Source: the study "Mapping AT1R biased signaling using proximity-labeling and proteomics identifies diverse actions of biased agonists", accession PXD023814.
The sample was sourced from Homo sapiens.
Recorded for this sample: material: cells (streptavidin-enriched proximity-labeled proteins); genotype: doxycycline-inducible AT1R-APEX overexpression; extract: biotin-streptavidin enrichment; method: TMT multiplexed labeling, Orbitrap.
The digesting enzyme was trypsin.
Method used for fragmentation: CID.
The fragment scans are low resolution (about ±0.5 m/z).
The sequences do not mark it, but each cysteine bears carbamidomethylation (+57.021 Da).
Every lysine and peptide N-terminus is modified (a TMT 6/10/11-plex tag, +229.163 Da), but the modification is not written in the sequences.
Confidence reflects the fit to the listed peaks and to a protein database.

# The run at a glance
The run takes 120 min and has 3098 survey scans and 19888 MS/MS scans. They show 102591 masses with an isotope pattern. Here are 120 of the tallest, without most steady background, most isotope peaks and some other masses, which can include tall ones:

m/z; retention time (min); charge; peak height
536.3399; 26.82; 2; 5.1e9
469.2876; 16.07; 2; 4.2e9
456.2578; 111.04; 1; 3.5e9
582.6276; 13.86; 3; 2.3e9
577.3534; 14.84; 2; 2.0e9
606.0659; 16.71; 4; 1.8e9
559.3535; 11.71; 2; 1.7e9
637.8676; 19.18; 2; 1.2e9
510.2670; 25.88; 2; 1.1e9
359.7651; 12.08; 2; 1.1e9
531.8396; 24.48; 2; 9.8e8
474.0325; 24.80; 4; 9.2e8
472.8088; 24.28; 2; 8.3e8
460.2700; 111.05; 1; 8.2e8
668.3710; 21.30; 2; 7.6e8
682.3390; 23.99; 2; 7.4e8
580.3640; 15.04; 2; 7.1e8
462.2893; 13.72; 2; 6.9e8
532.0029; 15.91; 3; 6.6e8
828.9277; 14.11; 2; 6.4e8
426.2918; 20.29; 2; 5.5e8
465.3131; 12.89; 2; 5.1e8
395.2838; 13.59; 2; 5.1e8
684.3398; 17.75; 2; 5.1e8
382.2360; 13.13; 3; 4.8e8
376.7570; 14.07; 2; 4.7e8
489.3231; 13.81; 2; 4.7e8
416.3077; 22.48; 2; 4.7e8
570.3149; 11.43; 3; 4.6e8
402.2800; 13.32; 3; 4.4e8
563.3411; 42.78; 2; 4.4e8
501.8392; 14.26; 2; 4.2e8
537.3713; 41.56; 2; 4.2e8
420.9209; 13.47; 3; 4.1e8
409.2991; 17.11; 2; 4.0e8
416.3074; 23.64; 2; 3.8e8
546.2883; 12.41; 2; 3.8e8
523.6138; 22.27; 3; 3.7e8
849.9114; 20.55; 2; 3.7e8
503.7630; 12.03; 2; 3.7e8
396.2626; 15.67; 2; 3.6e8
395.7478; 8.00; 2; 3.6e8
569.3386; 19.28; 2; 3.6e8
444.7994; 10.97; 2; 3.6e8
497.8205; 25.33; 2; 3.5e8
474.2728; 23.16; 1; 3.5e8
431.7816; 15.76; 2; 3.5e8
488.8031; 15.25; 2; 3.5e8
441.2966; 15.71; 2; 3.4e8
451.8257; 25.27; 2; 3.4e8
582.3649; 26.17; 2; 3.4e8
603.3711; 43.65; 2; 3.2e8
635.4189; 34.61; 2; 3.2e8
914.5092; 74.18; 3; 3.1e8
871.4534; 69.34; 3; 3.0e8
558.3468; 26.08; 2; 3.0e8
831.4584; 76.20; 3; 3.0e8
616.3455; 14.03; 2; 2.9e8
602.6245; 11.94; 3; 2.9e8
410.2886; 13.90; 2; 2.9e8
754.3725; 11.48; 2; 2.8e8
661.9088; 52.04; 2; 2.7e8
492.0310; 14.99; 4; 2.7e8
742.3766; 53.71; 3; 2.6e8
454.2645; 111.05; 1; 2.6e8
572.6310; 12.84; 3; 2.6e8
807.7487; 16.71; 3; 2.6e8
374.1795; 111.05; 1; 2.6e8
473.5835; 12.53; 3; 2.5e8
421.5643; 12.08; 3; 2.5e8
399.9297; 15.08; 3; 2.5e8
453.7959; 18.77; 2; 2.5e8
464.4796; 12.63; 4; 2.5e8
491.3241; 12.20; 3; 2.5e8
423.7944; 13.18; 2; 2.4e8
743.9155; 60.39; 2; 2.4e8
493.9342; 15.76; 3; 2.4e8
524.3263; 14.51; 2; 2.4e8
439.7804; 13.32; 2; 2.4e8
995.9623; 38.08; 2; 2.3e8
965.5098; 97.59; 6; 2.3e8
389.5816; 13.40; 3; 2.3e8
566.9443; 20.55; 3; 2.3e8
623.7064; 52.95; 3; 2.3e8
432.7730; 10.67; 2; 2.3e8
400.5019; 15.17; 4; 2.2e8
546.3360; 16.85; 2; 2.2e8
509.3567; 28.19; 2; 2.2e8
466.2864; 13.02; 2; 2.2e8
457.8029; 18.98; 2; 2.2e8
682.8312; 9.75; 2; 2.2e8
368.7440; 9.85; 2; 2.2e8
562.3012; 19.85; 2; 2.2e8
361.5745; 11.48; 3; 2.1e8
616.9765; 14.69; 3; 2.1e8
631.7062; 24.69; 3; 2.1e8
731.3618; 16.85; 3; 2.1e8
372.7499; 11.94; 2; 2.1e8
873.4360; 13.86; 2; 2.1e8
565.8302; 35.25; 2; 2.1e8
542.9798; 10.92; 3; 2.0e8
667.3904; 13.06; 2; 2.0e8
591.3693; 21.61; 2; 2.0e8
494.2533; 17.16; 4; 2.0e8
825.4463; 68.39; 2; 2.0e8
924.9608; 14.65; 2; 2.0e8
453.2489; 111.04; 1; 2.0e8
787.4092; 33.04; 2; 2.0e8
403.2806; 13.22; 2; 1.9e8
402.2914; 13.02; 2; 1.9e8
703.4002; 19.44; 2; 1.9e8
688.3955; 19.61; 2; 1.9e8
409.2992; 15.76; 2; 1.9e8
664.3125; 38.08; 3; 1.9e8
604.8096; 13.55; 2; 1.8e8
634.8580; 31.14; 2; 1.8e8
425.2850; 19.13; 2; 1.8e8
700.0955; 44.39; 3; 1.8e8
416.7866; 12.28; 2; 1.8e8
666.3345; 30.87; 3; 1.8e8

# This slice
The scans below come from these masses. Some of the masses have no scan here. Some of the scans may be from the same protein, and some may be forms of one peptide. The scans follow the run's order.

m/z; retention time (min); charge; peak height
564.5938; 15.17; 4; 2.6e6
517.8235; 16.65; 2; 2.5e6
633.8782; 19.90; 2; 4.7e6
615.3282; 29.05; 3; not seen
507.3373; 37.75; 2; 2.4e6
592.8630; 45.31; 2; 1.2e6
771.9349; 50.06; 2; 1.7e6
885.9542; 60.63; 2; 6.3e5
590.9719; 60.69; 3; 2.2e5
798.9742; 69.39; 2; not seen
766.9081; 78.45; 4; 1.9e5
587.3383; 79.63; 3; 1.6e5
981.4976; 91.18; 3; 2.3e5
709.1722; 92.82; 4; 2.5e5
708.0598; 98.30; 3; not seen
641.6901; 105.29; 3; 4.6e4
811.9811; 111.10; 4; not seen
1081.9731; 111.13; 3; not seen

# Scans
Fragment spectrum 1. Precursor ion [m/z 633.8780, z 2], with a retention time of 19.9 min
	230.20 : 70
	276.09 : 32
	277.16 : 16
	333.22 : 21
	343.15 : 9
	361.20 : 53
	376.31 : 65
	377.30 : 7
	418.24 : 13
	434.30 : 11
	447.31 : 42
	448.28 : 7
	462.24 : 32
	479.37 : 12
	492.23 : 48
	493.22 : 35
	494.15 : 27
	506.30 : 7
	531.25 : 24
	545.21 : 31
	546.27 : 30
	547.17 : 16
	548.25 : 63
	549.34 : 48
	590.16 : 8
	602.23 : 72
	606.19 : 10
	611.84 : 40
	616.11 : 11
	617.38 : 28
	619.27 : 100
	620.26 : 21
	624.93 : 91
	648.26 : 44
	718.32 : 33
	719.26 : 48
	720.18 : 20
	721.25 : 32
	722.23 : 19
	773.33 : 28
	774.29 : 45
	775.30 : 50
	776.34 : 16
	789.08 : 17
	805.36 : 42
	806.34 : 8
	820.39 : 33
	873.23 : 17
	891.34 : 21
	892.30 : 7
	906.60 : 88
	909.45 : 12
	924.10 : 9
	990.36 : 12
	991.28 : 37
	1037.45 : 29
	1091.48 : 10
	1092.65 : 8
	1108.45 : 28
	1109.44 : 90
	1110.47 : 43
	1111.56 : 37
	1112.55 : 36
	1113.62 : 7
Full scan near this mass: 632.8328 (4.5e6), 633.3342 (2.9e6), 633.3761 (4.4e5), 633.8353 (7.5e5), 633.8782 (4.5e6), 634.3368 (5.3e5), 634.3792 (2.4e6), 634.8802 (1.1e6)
Peaks accounted for: 376.31: y1+; 447.31: y2+; 548.25: y3+; 619.27: y4+; 718.32: y5+; 805.36: y6+; 906.60: y7+; 361.20: b1+; 462.24: b2+; 648.26: b4+; 719.26: b5+; 820.39: b6+; 891.34: b7+; 333.22: a1+; 434.30: a2+; 531.25: b3-H2O+ or y3-NH3+; 624.93: precursor-H2O++; 377.30: y1+ 13C; 448.28: y2+ 13C; 620.26: y4+ 13C; 720.18: b5+ 13C; 806.34: y6+ 13C; 892.30: b7+ 13C
Assignment: MTSVATAK (near certain)

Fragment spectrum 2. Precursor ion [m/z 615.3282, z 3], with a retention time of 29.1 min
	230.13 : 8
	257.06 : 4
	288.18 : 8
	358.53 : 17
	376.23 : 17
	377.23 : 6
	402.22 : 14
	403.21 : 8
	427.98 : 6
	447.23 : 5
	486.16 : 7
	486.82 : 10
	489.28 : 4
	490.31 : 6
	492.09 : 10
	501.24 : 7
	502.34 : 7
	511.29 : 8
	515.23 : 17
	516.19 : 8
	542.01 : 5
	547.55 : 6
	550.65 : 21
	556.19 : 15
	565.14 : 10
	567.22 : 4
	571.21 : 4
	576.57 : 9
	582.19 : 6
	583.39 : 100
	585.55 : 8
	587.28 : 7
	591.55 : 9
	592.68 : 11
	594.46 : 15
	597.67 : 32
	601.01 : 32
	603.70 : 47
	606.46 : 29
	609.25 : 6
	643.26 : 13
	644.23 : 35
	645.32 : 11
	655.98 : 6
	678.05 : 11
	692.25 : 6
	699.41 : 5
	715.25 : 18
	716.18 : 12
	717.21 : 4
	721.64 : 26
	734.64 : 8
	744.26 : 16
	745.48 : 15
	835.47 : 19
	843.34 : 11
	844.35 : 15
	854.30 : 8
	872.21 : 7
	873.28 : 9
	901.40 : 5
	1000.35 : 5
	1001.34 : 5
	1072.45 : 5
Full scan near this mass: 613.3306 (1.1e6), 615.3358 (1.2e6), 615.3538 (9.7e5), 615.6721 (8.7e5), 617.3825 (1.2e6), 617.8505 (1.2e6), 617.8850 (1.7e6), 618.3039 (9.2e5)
Peaks accounted for: 288.18: y2+; 402.22: y3+; 515.23: y4+; 643.26: y5+; 744.26: y6+; 873.28: y7+; 501.24: y8++; 565.14: y9++; 644.23: b4+; 715.25: b5+; 843.34: b6+; 486.16: b7++; 550.65: b8++; 721.64: b11++; 835.47: b13++; 556.19: y9-H2O++; 601.01: y10++ or b9++; 645.32: b4+ 13C
Assignment: EDGLAQQQ[+0.9840]TQLNLR (long shot) / EDGLAQQ[+0.9840]QTQLNLR (long shot) / EDGLAQ[+0.9840]QQTQLNLR (long shot)
These differ only in where the modification sits.

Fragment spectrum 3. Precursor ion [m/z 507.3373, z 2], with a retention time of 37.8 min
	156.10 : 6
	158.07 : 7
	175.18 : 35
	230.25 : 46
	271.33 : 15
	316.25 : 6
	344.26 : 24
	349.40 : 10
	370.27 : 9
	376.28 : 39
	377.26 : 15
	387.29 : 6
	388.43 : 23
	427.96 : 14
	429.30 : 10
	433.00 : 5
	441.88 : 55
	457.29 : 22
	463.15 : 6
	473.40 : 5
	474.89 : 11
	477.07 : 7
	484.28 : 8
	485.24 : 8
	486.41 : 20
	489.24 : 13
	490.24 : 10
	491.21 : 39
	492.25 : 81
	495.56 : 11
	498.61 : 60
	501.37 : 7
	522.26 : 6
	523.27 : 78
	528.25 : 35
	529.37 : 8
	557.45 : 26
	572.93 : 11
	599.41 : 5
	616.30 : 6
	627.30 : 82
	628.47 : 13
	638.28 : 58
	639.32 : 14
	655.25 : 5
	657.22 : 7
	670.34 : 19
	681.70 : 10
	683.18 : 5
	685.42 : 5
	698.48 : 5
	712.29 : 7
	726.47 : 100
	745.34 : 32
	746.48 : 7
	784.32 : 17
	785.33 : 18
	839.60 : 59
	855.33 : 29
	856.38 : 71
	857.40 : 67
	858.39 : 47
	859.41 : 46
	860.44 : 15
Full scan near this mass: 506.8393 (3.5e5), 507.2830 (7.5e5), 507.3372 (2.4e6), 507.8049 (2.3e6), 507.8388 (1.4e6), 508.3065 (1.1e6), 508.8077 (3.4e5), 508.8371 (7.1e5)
Peaks accounted for: 175.18: y1+; 387.29: y3+; 486.41: y4+; 557.45: y5+; 670.34: y6+; 344.26: b1+; 457.29: b2+; 528.25: b3+; 627.30: b4+; 726.47: b5+; 839.60: b6+; 158.07: y1-NH3+; 370.27: y3-NH3+; 316.25: a1+; 429.30: a2+; 599.41: a4+; 698.48: a5+; 498.61: precursor-H2O++; 529.37: b3+ 13C; 628.47: b4+ 13C
Assignment: NLAVVLR (near certain)

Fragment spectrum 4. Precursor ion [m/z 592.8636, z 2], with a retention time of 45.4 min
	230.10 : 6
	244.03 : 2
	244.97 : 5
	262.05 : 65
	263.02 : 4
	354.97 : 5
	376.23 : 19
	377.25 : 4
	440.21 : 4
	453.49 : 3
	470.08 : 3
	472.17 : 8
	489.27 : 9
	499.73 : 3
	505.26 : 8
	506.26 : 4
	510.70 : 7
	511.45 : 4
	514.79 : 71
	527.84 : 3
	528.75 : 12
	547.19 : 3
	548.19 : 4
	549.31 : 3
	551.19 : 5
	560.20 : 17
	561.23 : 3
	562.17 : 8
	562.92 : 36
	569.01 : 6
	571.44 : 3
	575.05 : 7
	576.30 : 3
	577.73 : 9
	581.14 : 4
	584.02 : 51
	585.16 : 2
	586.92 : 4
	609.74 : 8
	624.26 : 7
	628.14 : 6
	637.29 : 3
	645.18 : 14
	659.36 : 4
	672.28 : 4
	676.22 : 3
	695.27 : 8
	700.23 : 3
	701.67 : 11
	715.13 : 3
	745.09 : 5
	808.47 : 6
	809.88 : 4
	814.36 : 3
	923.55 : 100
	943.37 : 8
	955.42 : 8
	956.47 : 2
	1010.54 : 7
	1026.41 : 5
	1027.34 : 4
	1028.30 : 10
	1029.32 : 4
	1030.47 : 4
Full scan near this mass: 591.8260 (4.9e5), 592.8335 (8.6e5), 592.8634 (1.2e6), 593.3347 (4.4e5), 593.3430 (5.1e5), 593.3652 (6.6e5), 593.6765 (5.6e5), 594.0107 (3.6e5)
Peaks accounted for: 262.05: y2+; 440.21: b2+; 511.45: b3+; 624.26: b4+; 695.27: b5+; 808.47: b6+; 923.55: b7+; 1010.54: b8+; 244.03: y2-H2O+; 472.17: y4-H2O+; 584.02: precursor-H2O++
Assignment: PIALALDSR (near certain)

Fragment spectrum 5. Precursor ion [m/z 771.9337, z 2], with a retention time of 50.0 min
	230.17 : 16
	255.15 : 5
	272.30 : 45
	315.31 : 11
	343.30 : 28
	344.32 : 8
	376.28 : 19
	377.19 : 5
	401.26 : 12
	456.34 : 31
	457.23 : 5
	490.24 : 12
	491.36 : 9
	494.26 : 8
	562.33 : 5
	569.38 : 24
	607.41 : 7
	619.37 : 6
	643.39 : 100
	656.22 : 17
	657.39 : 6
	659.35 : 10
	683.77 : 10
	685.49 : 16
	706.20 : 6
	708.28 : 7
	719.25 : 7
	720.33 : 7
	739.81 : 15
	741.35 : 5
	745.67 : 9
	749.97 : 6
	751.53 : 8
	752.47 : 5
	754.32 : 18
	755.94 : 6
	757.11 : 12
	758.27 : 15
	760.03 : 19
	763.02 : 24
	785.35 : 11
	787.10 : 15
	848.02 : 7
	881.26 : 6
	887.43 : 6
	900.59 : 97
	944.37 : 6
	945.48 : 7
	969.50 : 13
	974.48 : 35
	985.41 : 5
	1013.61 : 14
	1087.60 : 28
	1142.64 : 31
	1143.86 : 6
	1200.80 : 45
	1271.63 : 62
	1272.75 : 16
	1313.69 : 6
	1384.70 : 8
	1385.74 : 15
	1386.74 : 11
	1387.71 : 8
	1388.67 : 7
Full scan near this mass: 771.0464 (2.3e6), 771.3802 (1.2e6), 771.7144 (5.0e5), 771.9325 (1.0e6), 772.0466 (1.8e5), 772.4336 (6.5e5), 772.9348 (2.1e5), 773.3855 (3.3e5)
Peaks accounted for: 272.30: y2+; 401.26: y3+; 643.39: y5+; 758.27: y6+; 887.43: y7+; 974.48: y8+; 1087.60: y9+; 1200.80: y10+; 343.30: b1+; 456.34: b2+; 569.38: b3+; 785.35: b5+; 900.59: b6+; 1013.61: b7+; 1142.64: b8+; 1271.63: b9+; 255.15: y2-NH3+; 741.35: y6-NH3+; 315.31: a1+; 763.02: precursor-H2O++; 457.23: b2+ 13C; 1272.75: b9+ 13C
Assignment: ILISEDLEEPR (near certain)

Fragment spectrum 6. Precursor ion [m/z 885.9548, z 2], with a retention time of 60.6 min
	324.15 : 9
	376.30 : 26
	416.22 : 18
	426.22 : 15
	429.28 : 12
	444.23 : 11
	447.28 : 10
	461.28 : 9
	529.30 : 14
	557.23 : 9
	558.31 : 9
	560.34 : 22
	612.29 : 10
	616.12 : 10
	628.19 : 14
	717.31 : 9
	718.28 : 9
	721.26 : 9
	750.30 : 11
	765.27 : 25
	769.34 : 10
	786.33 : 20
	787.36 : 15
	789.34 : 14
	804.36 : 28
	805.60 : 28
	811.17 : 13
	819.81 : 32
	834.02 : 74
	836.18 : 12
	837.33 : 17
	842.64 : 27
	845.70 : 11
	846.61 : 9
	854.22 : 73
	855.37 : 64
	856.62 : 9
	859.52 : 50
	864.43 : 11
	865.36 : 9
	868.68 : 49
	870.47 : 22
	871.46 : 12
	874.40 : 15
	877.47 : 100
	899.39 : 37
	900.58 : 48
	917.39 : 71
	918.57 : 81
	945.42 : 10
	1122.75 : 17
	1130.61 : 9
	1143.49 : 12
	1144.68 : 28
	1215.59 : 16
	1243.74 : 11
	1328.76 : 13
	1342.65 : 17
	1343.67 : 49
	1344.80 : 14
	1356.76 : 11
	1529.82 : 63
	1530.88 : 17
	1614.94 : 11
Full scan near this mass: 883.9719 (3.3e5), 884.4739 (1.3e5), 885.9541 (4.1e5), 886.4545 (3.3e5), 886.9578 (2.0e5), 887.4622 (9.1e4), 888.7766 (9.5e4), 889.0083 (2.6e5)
Peaks accounted for: 557.23: y4+; 628.19: y5+; 854.22: y7+; 416.22: b1+; 529.30: b2+; 717.31: b4+; 804.36: b5+; 917.39: b6+; 1143.49: b8+; 1342.65: b10+; 837.33: y7-NH3+; 786.33: b5-H2O+; 899.39: b6-H2O+
Assignment: WLSTSIPEAQWHS (near certain)

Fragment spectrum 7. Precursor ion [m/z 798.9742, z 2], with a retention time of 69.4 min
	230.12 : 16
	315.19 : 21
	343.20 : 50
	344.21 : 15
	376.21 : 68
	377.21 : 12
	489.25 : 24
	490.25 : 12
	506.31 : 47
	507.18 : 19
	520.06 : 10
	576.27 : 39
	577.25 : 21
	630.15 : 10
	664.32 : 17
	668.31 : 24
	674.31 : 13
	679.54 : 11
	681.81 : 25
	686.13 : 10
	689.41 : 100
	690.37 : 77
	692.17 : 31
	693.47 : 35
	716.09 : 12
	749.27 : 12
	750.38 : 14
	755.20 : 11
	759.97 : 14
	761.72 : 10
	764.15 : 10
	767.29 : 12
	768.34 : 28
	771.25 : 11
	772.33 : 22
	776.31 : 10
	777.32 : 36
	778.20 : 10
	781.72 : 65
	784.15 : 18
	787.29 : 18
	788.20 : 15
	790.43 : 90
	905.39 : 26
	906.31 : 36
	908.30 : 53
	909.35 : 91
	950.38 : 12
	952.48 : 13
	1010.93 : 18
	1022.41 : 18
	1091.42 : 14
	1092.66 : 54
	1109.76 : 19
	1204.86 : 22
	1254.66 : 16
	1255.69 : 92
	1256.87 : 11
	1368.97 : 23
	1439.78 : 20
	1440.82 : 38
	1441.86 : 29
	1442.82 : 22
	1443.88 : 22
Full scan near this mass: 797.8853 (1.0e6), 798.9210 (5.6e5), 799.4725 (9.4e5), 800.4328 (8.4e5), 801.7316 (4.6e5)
Peaks accounted for: 376.21: y1+; 489.25: y2+; 576.27: y3+; 689.41: y4+; 905.39: y6+; 1254.66: y8+; 343.20: b1+; 506.31: b2+; 692.17: b3+; 908.30: b5+; 674.31: b3-H2O+; 315.19: a1+; 664.32: a3+; 1091.42: y7+ or b7-NH3+; 377.21: y1+ 13C; 507.18: b2+ 13C
Assignment: IYWTDISLK (near certain)

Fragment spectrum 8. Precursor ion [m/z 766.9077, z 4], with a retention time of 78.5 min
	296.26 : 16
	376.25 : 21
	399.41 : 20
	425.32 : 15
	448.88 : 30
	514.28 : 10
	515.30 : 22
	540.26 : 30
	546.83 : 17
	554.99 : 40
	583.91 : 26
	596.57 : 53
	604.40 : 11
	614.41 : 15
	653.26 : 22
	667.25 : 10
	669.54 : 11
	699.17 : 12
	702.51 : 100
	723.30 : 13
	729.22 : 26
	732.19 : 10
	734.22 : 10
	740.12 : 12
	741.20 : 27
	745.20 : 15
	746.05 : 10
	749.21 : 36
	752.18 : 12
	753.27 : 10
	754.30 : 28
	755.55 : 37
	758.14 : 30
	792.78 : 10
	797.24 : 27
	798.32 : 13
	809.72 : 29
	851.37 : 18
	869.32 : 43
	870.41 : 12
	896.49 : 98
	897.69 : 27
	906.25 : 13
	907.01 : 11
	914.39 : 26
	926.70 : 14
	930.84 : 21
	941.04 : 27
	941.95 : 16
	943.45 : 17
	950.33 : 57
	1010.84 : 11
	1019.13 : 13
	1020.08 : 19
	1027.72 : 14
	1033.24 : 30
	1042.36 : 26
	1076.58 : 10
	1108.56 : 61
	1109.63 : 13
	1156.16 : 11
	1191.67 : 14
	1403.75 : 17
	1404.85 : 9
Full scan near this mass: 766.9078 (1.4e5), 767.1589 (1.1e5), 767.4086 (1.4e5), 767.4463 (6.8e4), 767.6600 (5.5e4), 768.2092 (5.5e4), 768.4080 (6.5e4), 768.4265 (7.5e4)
Peaks accounted for: 540.26: y4+; 653.26: y5+; 754.30: y6+; 869.32: y7+; 583.91: y10++; 515.30: b3+; 614.41: b4+; 729.22: b5+; 914.39: b7+; 792.78: b12++; 950.33: b16++; 1156.16: b20++; 926.70: b24+++; 851.37: y7-H2O+; 896.49: b7-H2O+; 941.04: b16-H2O++; 870.41: y7+ 13C
Assignment: TALVDGQIFCLHGGLSPSIDTLDHIR (near certain)

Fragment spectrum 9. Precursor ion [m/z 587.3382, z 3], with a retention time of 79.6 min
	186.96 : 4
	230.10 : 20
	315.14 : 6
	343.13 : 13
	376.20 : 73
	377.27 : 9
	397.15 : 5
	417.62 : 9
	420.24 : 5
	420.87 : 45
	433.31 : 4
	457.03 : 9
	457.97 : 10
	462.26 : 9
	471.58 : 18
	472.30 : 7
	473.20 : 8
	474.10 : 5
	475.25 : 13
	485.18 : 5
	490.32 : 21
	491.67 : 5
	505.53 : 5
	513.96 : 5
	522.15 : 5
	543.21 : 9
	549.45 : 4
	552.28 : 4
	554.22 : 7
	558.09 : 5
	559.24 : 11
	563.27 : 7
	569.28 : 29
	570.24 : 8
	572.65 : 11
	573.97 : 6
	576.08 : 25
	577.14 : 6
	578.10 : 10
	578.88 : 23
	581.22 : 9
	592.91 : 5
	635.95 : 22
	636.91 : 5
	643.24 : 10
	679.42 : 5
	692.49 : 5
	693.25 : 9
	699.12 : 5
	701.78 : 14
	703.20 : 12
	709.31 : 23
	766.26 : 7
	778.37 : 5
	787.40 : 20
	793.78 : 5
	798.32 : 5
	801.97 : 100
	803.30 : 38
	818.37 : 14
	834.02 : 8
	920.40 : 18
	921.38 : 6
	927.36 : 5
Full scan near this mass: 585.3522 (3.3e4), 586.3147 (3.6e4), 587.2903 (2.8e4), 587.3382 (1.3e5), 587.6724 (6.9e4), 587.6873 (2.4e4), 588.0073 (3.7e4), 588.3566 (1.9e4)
Peaks accounted for: 376.20: y1+; 475.25: y2+; 420.87: y5++; 485.18: y6++; 635.95: y9++; 343.13: b1+; 490.32: b2+; 920.40: b6+; 592.91: b8++; 643.24: b9++; 693.25: b10++; 472.30: b2-H2O+; 569.28: b3-H2O+; 315.14: a1+; 462.26: a2+; 709.31: y10++ or y4-H2O+; 581.22: precursor-H2O+++; 377.27: y1+ 13C; 570.24: b3-H2O+ 13C; 921.38: b6+ 13C
Assignment: LFPGFEIETVK with a sodium ion in place of a proton (+21.982 Da) (unlocalised) (very likely)

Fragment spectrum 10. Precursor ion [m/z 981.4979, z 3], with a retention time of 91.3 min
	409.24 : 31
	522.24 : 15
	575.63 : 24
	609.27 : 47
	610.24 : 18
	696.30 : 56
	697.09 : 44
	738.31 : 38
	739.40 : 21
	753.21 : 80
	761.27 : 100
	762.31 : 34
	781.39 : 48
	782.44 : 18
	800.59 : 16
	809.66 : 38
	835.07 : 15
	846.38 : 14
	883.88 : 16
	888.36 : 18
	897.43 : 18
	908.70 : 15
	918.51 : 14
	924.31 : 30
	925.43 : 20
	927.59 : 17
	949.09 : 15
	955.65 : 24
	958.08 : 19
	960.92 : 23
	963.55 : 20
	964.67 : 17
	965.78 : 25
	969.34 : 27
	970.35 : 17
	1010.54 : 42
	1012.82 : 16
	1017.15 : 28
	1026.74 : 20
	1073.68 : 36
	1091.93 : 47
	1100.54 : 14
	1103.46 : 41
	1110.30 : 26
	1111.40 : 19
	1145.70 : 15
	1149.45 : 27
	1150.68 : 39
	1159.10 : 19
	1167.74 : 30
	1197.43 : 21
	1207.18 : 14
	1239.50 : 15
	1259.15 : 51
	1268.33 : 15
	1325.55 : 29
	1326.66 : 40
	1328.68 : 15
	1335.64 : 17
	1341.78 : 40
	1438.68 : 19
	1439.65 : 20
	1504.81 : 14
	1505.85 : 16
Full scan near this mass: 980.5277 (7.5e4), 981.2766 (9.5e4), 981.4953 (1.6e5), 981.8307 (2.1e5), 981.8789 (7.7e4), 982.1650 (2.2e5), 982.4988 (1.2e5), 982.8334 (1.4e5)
Peaks accounted for: 409.24: y3+; 522.24: y4+; 609.27: y5+; 738.31: y6+; 924.31: y7+; 1110.30: y9+; 1325.55: y11+; 1438.68: y12+; 897.43: y16++; 1091.93: y19++; 761.27: b5+; 1149.45: b8+; 1504.81: b12+; 753.21: b12++; 809.66: b13++; 1103.46: b18++; 1167.74: b19++; 969.34: b7-NH3+; 800.59: b13-H2O++; 610.24: y5+ 13C; 739.40: y6+ 13C; 762.31: b5+ 13C; 925.43: y7+ 13C; 970.35: b7-NH3+ 13C; 1111.40: y9+ 13C; 1439.65: y12+ 13C; 1505.85: b12+ 13C
Assignment: LTSTEPQYGQGILSQDAWESLFSR (very likely)

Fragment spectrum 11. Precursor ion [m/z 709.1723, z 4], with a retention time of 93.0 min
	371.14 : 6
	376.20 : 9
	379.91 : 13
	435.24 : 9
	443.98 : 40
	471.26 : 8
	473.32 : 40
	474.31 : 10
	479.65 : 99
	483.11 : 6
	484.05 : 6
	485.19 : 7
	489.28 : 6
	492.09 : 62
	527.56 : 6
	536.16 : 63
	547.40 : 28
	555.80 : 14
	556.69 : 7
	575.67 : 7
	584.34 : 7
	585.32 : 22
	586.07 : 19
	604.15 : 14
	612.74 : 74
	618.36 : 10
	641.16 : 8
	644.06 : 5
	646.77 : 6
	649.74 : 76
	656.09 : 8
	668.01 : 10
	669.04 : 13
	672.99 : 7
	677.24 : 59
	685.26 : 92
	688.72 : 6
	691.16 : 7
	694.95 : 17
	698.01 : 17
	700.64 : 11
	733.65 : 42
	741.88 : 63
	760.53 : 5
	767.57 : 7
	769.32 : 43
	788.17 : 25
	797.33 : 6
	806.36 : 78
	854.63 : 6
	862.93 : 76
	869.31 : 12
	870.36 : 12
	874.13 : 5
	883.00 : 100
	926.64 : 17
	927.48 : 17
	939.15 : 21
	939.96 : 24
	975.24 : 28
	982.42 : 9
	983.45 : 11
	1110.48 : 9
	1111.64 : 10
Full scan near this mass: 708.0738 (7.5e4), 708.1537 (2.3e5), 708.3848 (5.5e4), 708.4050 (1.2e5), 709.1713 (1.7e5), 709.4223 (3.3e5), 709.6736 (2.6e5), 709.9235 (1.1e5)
Peaks accounted for: 376.20: y1+; 473.32: y2+; 379.91: y4++; 443.98: y5++; 536.16: y7++; 585.32: y8++; 685.26: y10++; 741.88: y11++; 806.36: y12++; 862.93: y13++; 926.64: y14++; 618.36: y14+++; 983.45: y15++; 471.26: b2+; 584.34: b3+; 982.42: b7+; 1110.48: b8+; 677.24: b10++; 733.65: b11++; 769.32: b12++; 883.00: b14++; 939.15: b15++; 668.01: b10-H2O++; 474.31: y2+ 13C
Assignment: LQLNGNLQLELAQVLAQERPK (near certain)

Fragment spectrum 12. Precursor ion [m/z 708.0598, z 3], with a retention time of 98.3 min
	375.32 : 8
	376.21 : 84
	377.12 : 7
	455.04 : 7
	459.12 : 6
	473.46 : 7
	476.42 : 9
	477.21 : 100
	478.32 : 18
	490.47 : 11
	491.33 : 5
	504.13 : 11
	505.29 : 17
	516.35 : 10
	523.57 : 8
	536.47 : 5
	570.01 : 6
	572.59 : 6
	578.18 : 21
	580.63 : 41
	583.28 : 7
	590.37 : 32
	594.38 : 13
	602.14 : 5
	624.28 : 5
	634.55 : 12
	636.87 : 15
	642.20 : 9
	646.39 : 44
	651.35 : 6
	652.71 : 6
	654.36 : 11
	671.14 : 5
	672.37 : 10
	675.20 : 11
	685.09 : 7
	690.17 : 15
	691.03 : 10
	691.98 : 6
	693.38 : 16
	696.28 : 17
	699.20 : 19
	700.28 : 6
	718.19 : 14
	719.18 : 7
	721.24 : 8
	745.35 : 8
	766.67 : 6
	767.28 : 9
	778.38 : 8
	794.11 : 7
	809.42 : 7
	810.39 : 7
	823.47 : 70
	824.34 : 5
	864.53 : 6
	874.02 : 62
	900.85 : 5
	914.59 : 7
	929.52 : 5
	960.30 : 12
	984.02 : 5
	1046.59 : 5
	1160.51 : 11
Peaks accounted for: 376.21: y1+; 477.21: y2+; 590.37: y3+; 960.30: b6+; 516.35: b7++; 1160.51: b8+; 580.63: b8++; 646.39: b9++; 767.28: b11++; 823.47: b12++; 874.02: b13++; 718.19: y10++ or y4+; 377.12: y1+ 13C; 478.32: y2+ 13C
Assignment: DTLQCIAEMLQITK (very likely)

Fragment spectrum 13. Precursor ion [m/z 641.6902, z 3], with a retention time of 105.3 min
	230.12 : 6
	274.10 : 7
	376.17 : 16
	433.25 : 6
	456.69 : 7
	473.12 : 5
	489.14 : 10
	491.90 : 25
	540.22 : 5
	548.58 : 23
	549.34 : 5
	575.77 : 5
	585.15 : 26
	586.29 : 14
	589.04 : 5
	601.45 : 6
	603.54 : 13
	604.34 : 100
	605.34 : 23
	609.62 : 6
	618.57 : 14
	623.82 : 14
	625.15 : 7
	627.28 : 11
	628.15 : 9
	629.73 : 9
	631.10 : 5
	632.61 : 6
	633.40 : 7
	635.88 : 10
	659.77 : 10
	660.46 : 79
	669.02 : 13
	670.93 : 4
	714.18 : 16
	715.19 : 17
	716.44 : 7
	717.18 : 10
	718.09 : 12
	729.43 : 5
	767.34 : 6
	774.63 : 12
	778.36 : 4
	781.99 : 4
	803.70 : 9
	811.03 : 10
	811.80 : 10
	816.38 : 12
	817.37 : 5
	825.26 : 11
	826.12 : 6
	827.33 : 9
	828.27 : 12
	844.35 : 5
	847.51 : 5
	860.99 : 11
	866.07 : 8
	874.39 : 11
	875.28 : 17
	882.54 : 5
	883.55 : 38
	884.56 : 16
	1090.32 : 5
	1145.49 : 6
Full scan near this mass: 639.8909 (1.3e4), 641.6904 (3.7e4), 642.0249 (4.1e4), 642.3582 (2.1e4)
Peaks accounted for: 274.10: y2+; 715.19: y6+; 660.46: y11++; 767.34: y13++; 717.18: b4+; 816.38: b5+; 825.26: b12++; 875.28: b13++; 866.07: b13-H2O++; 489.14: y4+ or b2+; 604.34: b3+ or y10++; 718.09: y12++ or b10++; 635.88: precursor-H2O+++; 817.37: b5+ 13C
Assignment: CVDLVIQELINTVR with a sodium ion in place of a proton (+21.982 Da) (unlocalised) (very likely)

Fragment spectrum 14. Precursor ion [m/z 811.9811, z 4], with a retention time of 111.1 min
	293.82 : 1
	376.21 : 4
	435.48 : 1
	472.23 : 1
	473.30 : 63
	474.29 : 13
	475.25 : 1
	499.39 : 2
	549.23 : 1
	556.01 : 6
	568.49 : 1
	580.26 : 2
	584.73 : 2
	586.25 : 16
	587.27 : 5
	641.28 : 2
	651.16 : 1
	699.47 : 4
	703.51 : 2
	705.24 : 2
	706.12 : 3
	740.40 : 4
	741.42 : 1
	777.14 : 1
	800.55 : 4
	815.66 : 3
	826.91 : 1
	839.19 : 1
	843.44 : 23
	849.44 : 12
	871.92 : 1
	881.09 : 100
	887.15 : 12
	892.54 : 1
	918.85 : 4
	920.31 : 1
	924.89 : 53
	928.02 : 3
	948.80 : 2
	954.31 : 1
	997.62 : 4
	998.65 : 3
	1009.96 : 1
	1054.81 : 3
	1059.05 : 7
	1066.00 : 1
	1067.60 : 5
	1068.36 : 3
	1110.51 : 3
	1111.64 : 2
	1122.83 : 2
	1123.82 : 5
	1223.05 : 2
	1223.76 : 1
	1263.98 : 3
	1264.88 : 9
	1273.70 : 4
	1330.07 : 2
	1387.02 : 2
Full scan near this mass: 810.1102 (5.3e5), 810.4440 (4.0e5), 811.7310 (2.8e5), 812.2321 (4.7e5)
Peaks accounted for: 376.21: y1+; 473.30: y2+; 586.25: y3+; 699.47: y4+; 800.55: y5+; 740.40: b6+; 997.62: b8+; 1110.51: b9+; 1054.81: b18++; 1223.05: b21++; 1273.70: b22++; 1387.02: b24++; 1059.05: y17-H2O++; 1264.88: b22-H2O++; 474.29: y2+ 13C; 587.27: y3+ 13C; 741.42: b6+ 13C; 998.65: b8+ 13C; 1111.64: b9+ 13C
Assignment: ALGLGVEQLPVVFEDVVLHQ[+0.9840]ATILPK (long shot) / ALGLGVEQLPVVFEDVVLHQATILPK selected as M+1 (long shot) / ALGLGVEQ[+0.9840]LPVVFEDVVLHQATILPK (long shot)

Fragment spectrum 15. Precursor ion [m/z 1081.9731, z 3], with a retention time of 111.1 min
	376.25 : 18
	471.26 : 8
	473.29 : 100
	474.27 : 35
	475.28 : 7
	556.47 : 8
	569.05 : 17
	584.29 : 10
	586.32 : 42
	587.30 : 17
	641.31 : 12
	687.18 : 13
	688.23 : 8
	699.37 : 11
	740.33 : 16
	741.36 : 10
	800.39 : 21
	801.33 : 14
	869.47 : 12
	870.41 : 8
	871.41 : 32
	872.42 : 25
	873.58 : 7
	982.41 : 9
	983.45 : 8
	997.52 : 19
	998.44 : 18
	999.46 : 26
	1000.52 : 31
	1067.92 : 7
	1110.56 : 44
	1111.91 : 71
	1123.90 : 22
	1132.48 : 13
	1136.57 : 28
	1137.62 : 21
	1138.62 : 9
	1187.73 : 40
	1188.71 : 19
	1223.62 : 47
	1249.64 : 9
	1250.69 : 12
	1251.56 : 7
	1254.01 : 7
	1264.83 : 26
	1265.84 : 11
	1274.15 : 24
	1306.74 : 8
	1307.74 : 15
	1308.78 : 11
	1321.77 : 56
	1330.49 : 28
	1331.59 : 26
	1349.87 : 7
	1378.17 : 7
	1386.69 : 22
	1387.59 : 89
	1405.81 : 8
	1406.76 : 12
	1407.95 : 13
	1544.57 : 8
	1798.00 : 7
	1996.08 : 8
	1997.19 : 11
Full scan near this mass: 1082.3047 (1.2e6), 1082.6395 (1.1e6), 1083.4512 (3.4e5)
Peaks accounted for: 376.25: y1+; 473.29: y2+; 586.32: y3+; 699.37: y4+; 800.39: y5+; 871.41: y6+; 999.46: y7+; 1136.57: y8+; 569.05: y8++; 1249.64: y9+; 1067.92: y17++; 1123.90: y18++; 1330.49: y22++; 1387.59: y23++; 471.26: b3+; 584.29: b4+; 641.31: b5+; 740.33: b6+; 869.47: b7+; 997.52: b8+; 1110.56: b9+; 1306.74: b11+; 1405.81: b12+; 1386.69: b24++; 1378.17: y23-H2O++; 1406.76: y24-H2O++; 474.27: y2+ 13C; 587.30: y3+ 13C; 741.36: b6+ 13C; 801.33: y5+ 13C; 870.41: b7+ 13C; 1137.62: y8+ 13C
Assignment: ALGLGVEQLPVVFEDVVLHQATILPK (near certain)

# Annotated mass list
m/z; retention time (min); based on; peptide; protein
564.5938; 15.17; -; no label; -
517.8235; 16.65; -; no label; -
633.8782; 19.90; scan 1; MTSVATAK; LRP6
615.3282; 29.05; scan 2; EDGLAQQQ[+0.9840]TQLNLR (site uncertain); FASN
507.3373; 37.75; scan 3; NLAVVLR; FASN
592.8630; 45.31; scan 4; PIALALDSR; LRP6
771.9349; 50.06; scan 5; ILISEDLEEPR; LRP6
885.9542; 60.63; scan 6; WLSTSIPEAQWHS; FASN
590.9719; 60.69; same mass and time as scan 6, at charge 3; WLSTSIPEAQWHS; FASN
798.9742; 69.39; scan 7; IYWTDISLK; LRP6
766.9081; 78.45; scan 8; TALVDGQIFCLHGGLSPSIDTLDHIR; PPP2CA (or a close relative)
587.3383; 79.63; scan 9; LFPGFEIETVK and a sodium ion in place of a proton (+21.982 Da), position not fixed by the fragments; ASNS
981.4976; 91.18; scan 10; LTSTEPQYGQGILSQDAWESLFSR; FASN
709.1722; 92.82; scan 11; LQLNGNLQLELAQVLAQERPK; FASN
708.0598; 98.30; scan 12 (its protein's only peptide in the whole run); DTLQCIAEMLQITK; INPP5F (rests on one peptide)
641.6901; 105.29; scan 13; CVDLVIQELINTVR plus a sodium ion in place of a proton (+21.982 Da), site not determined; DNM2
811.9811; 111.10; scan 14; ALGLGVEQLPVVFEDVVLHQ[+0.9840]ATILPK (only a guess); FASN, if the peptide is right
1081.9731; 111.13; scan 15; ALGLGVEQLPVVFEDVVLHQATILPK; FASN

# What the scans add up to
- Scans 1, 4, 5 and 7: 4 peptides of Low-density lipoprotein receptor-related protein 6 (LRP6, O75581). These scans cover residues 439-449, 676-684, 1104-1112 and 1547-1554 of its 1613 residues.
- Scans 2, 3, 6, 10, 11 and 15: 6 peptides of Fatty acid synthase (FASN, P49327). These scans cover residues 712-724, 902-927, 1188-1208, 1360-1383, 1970-1976 and 2207-2220 of its 2511 residues. Scan 14 may belong here too.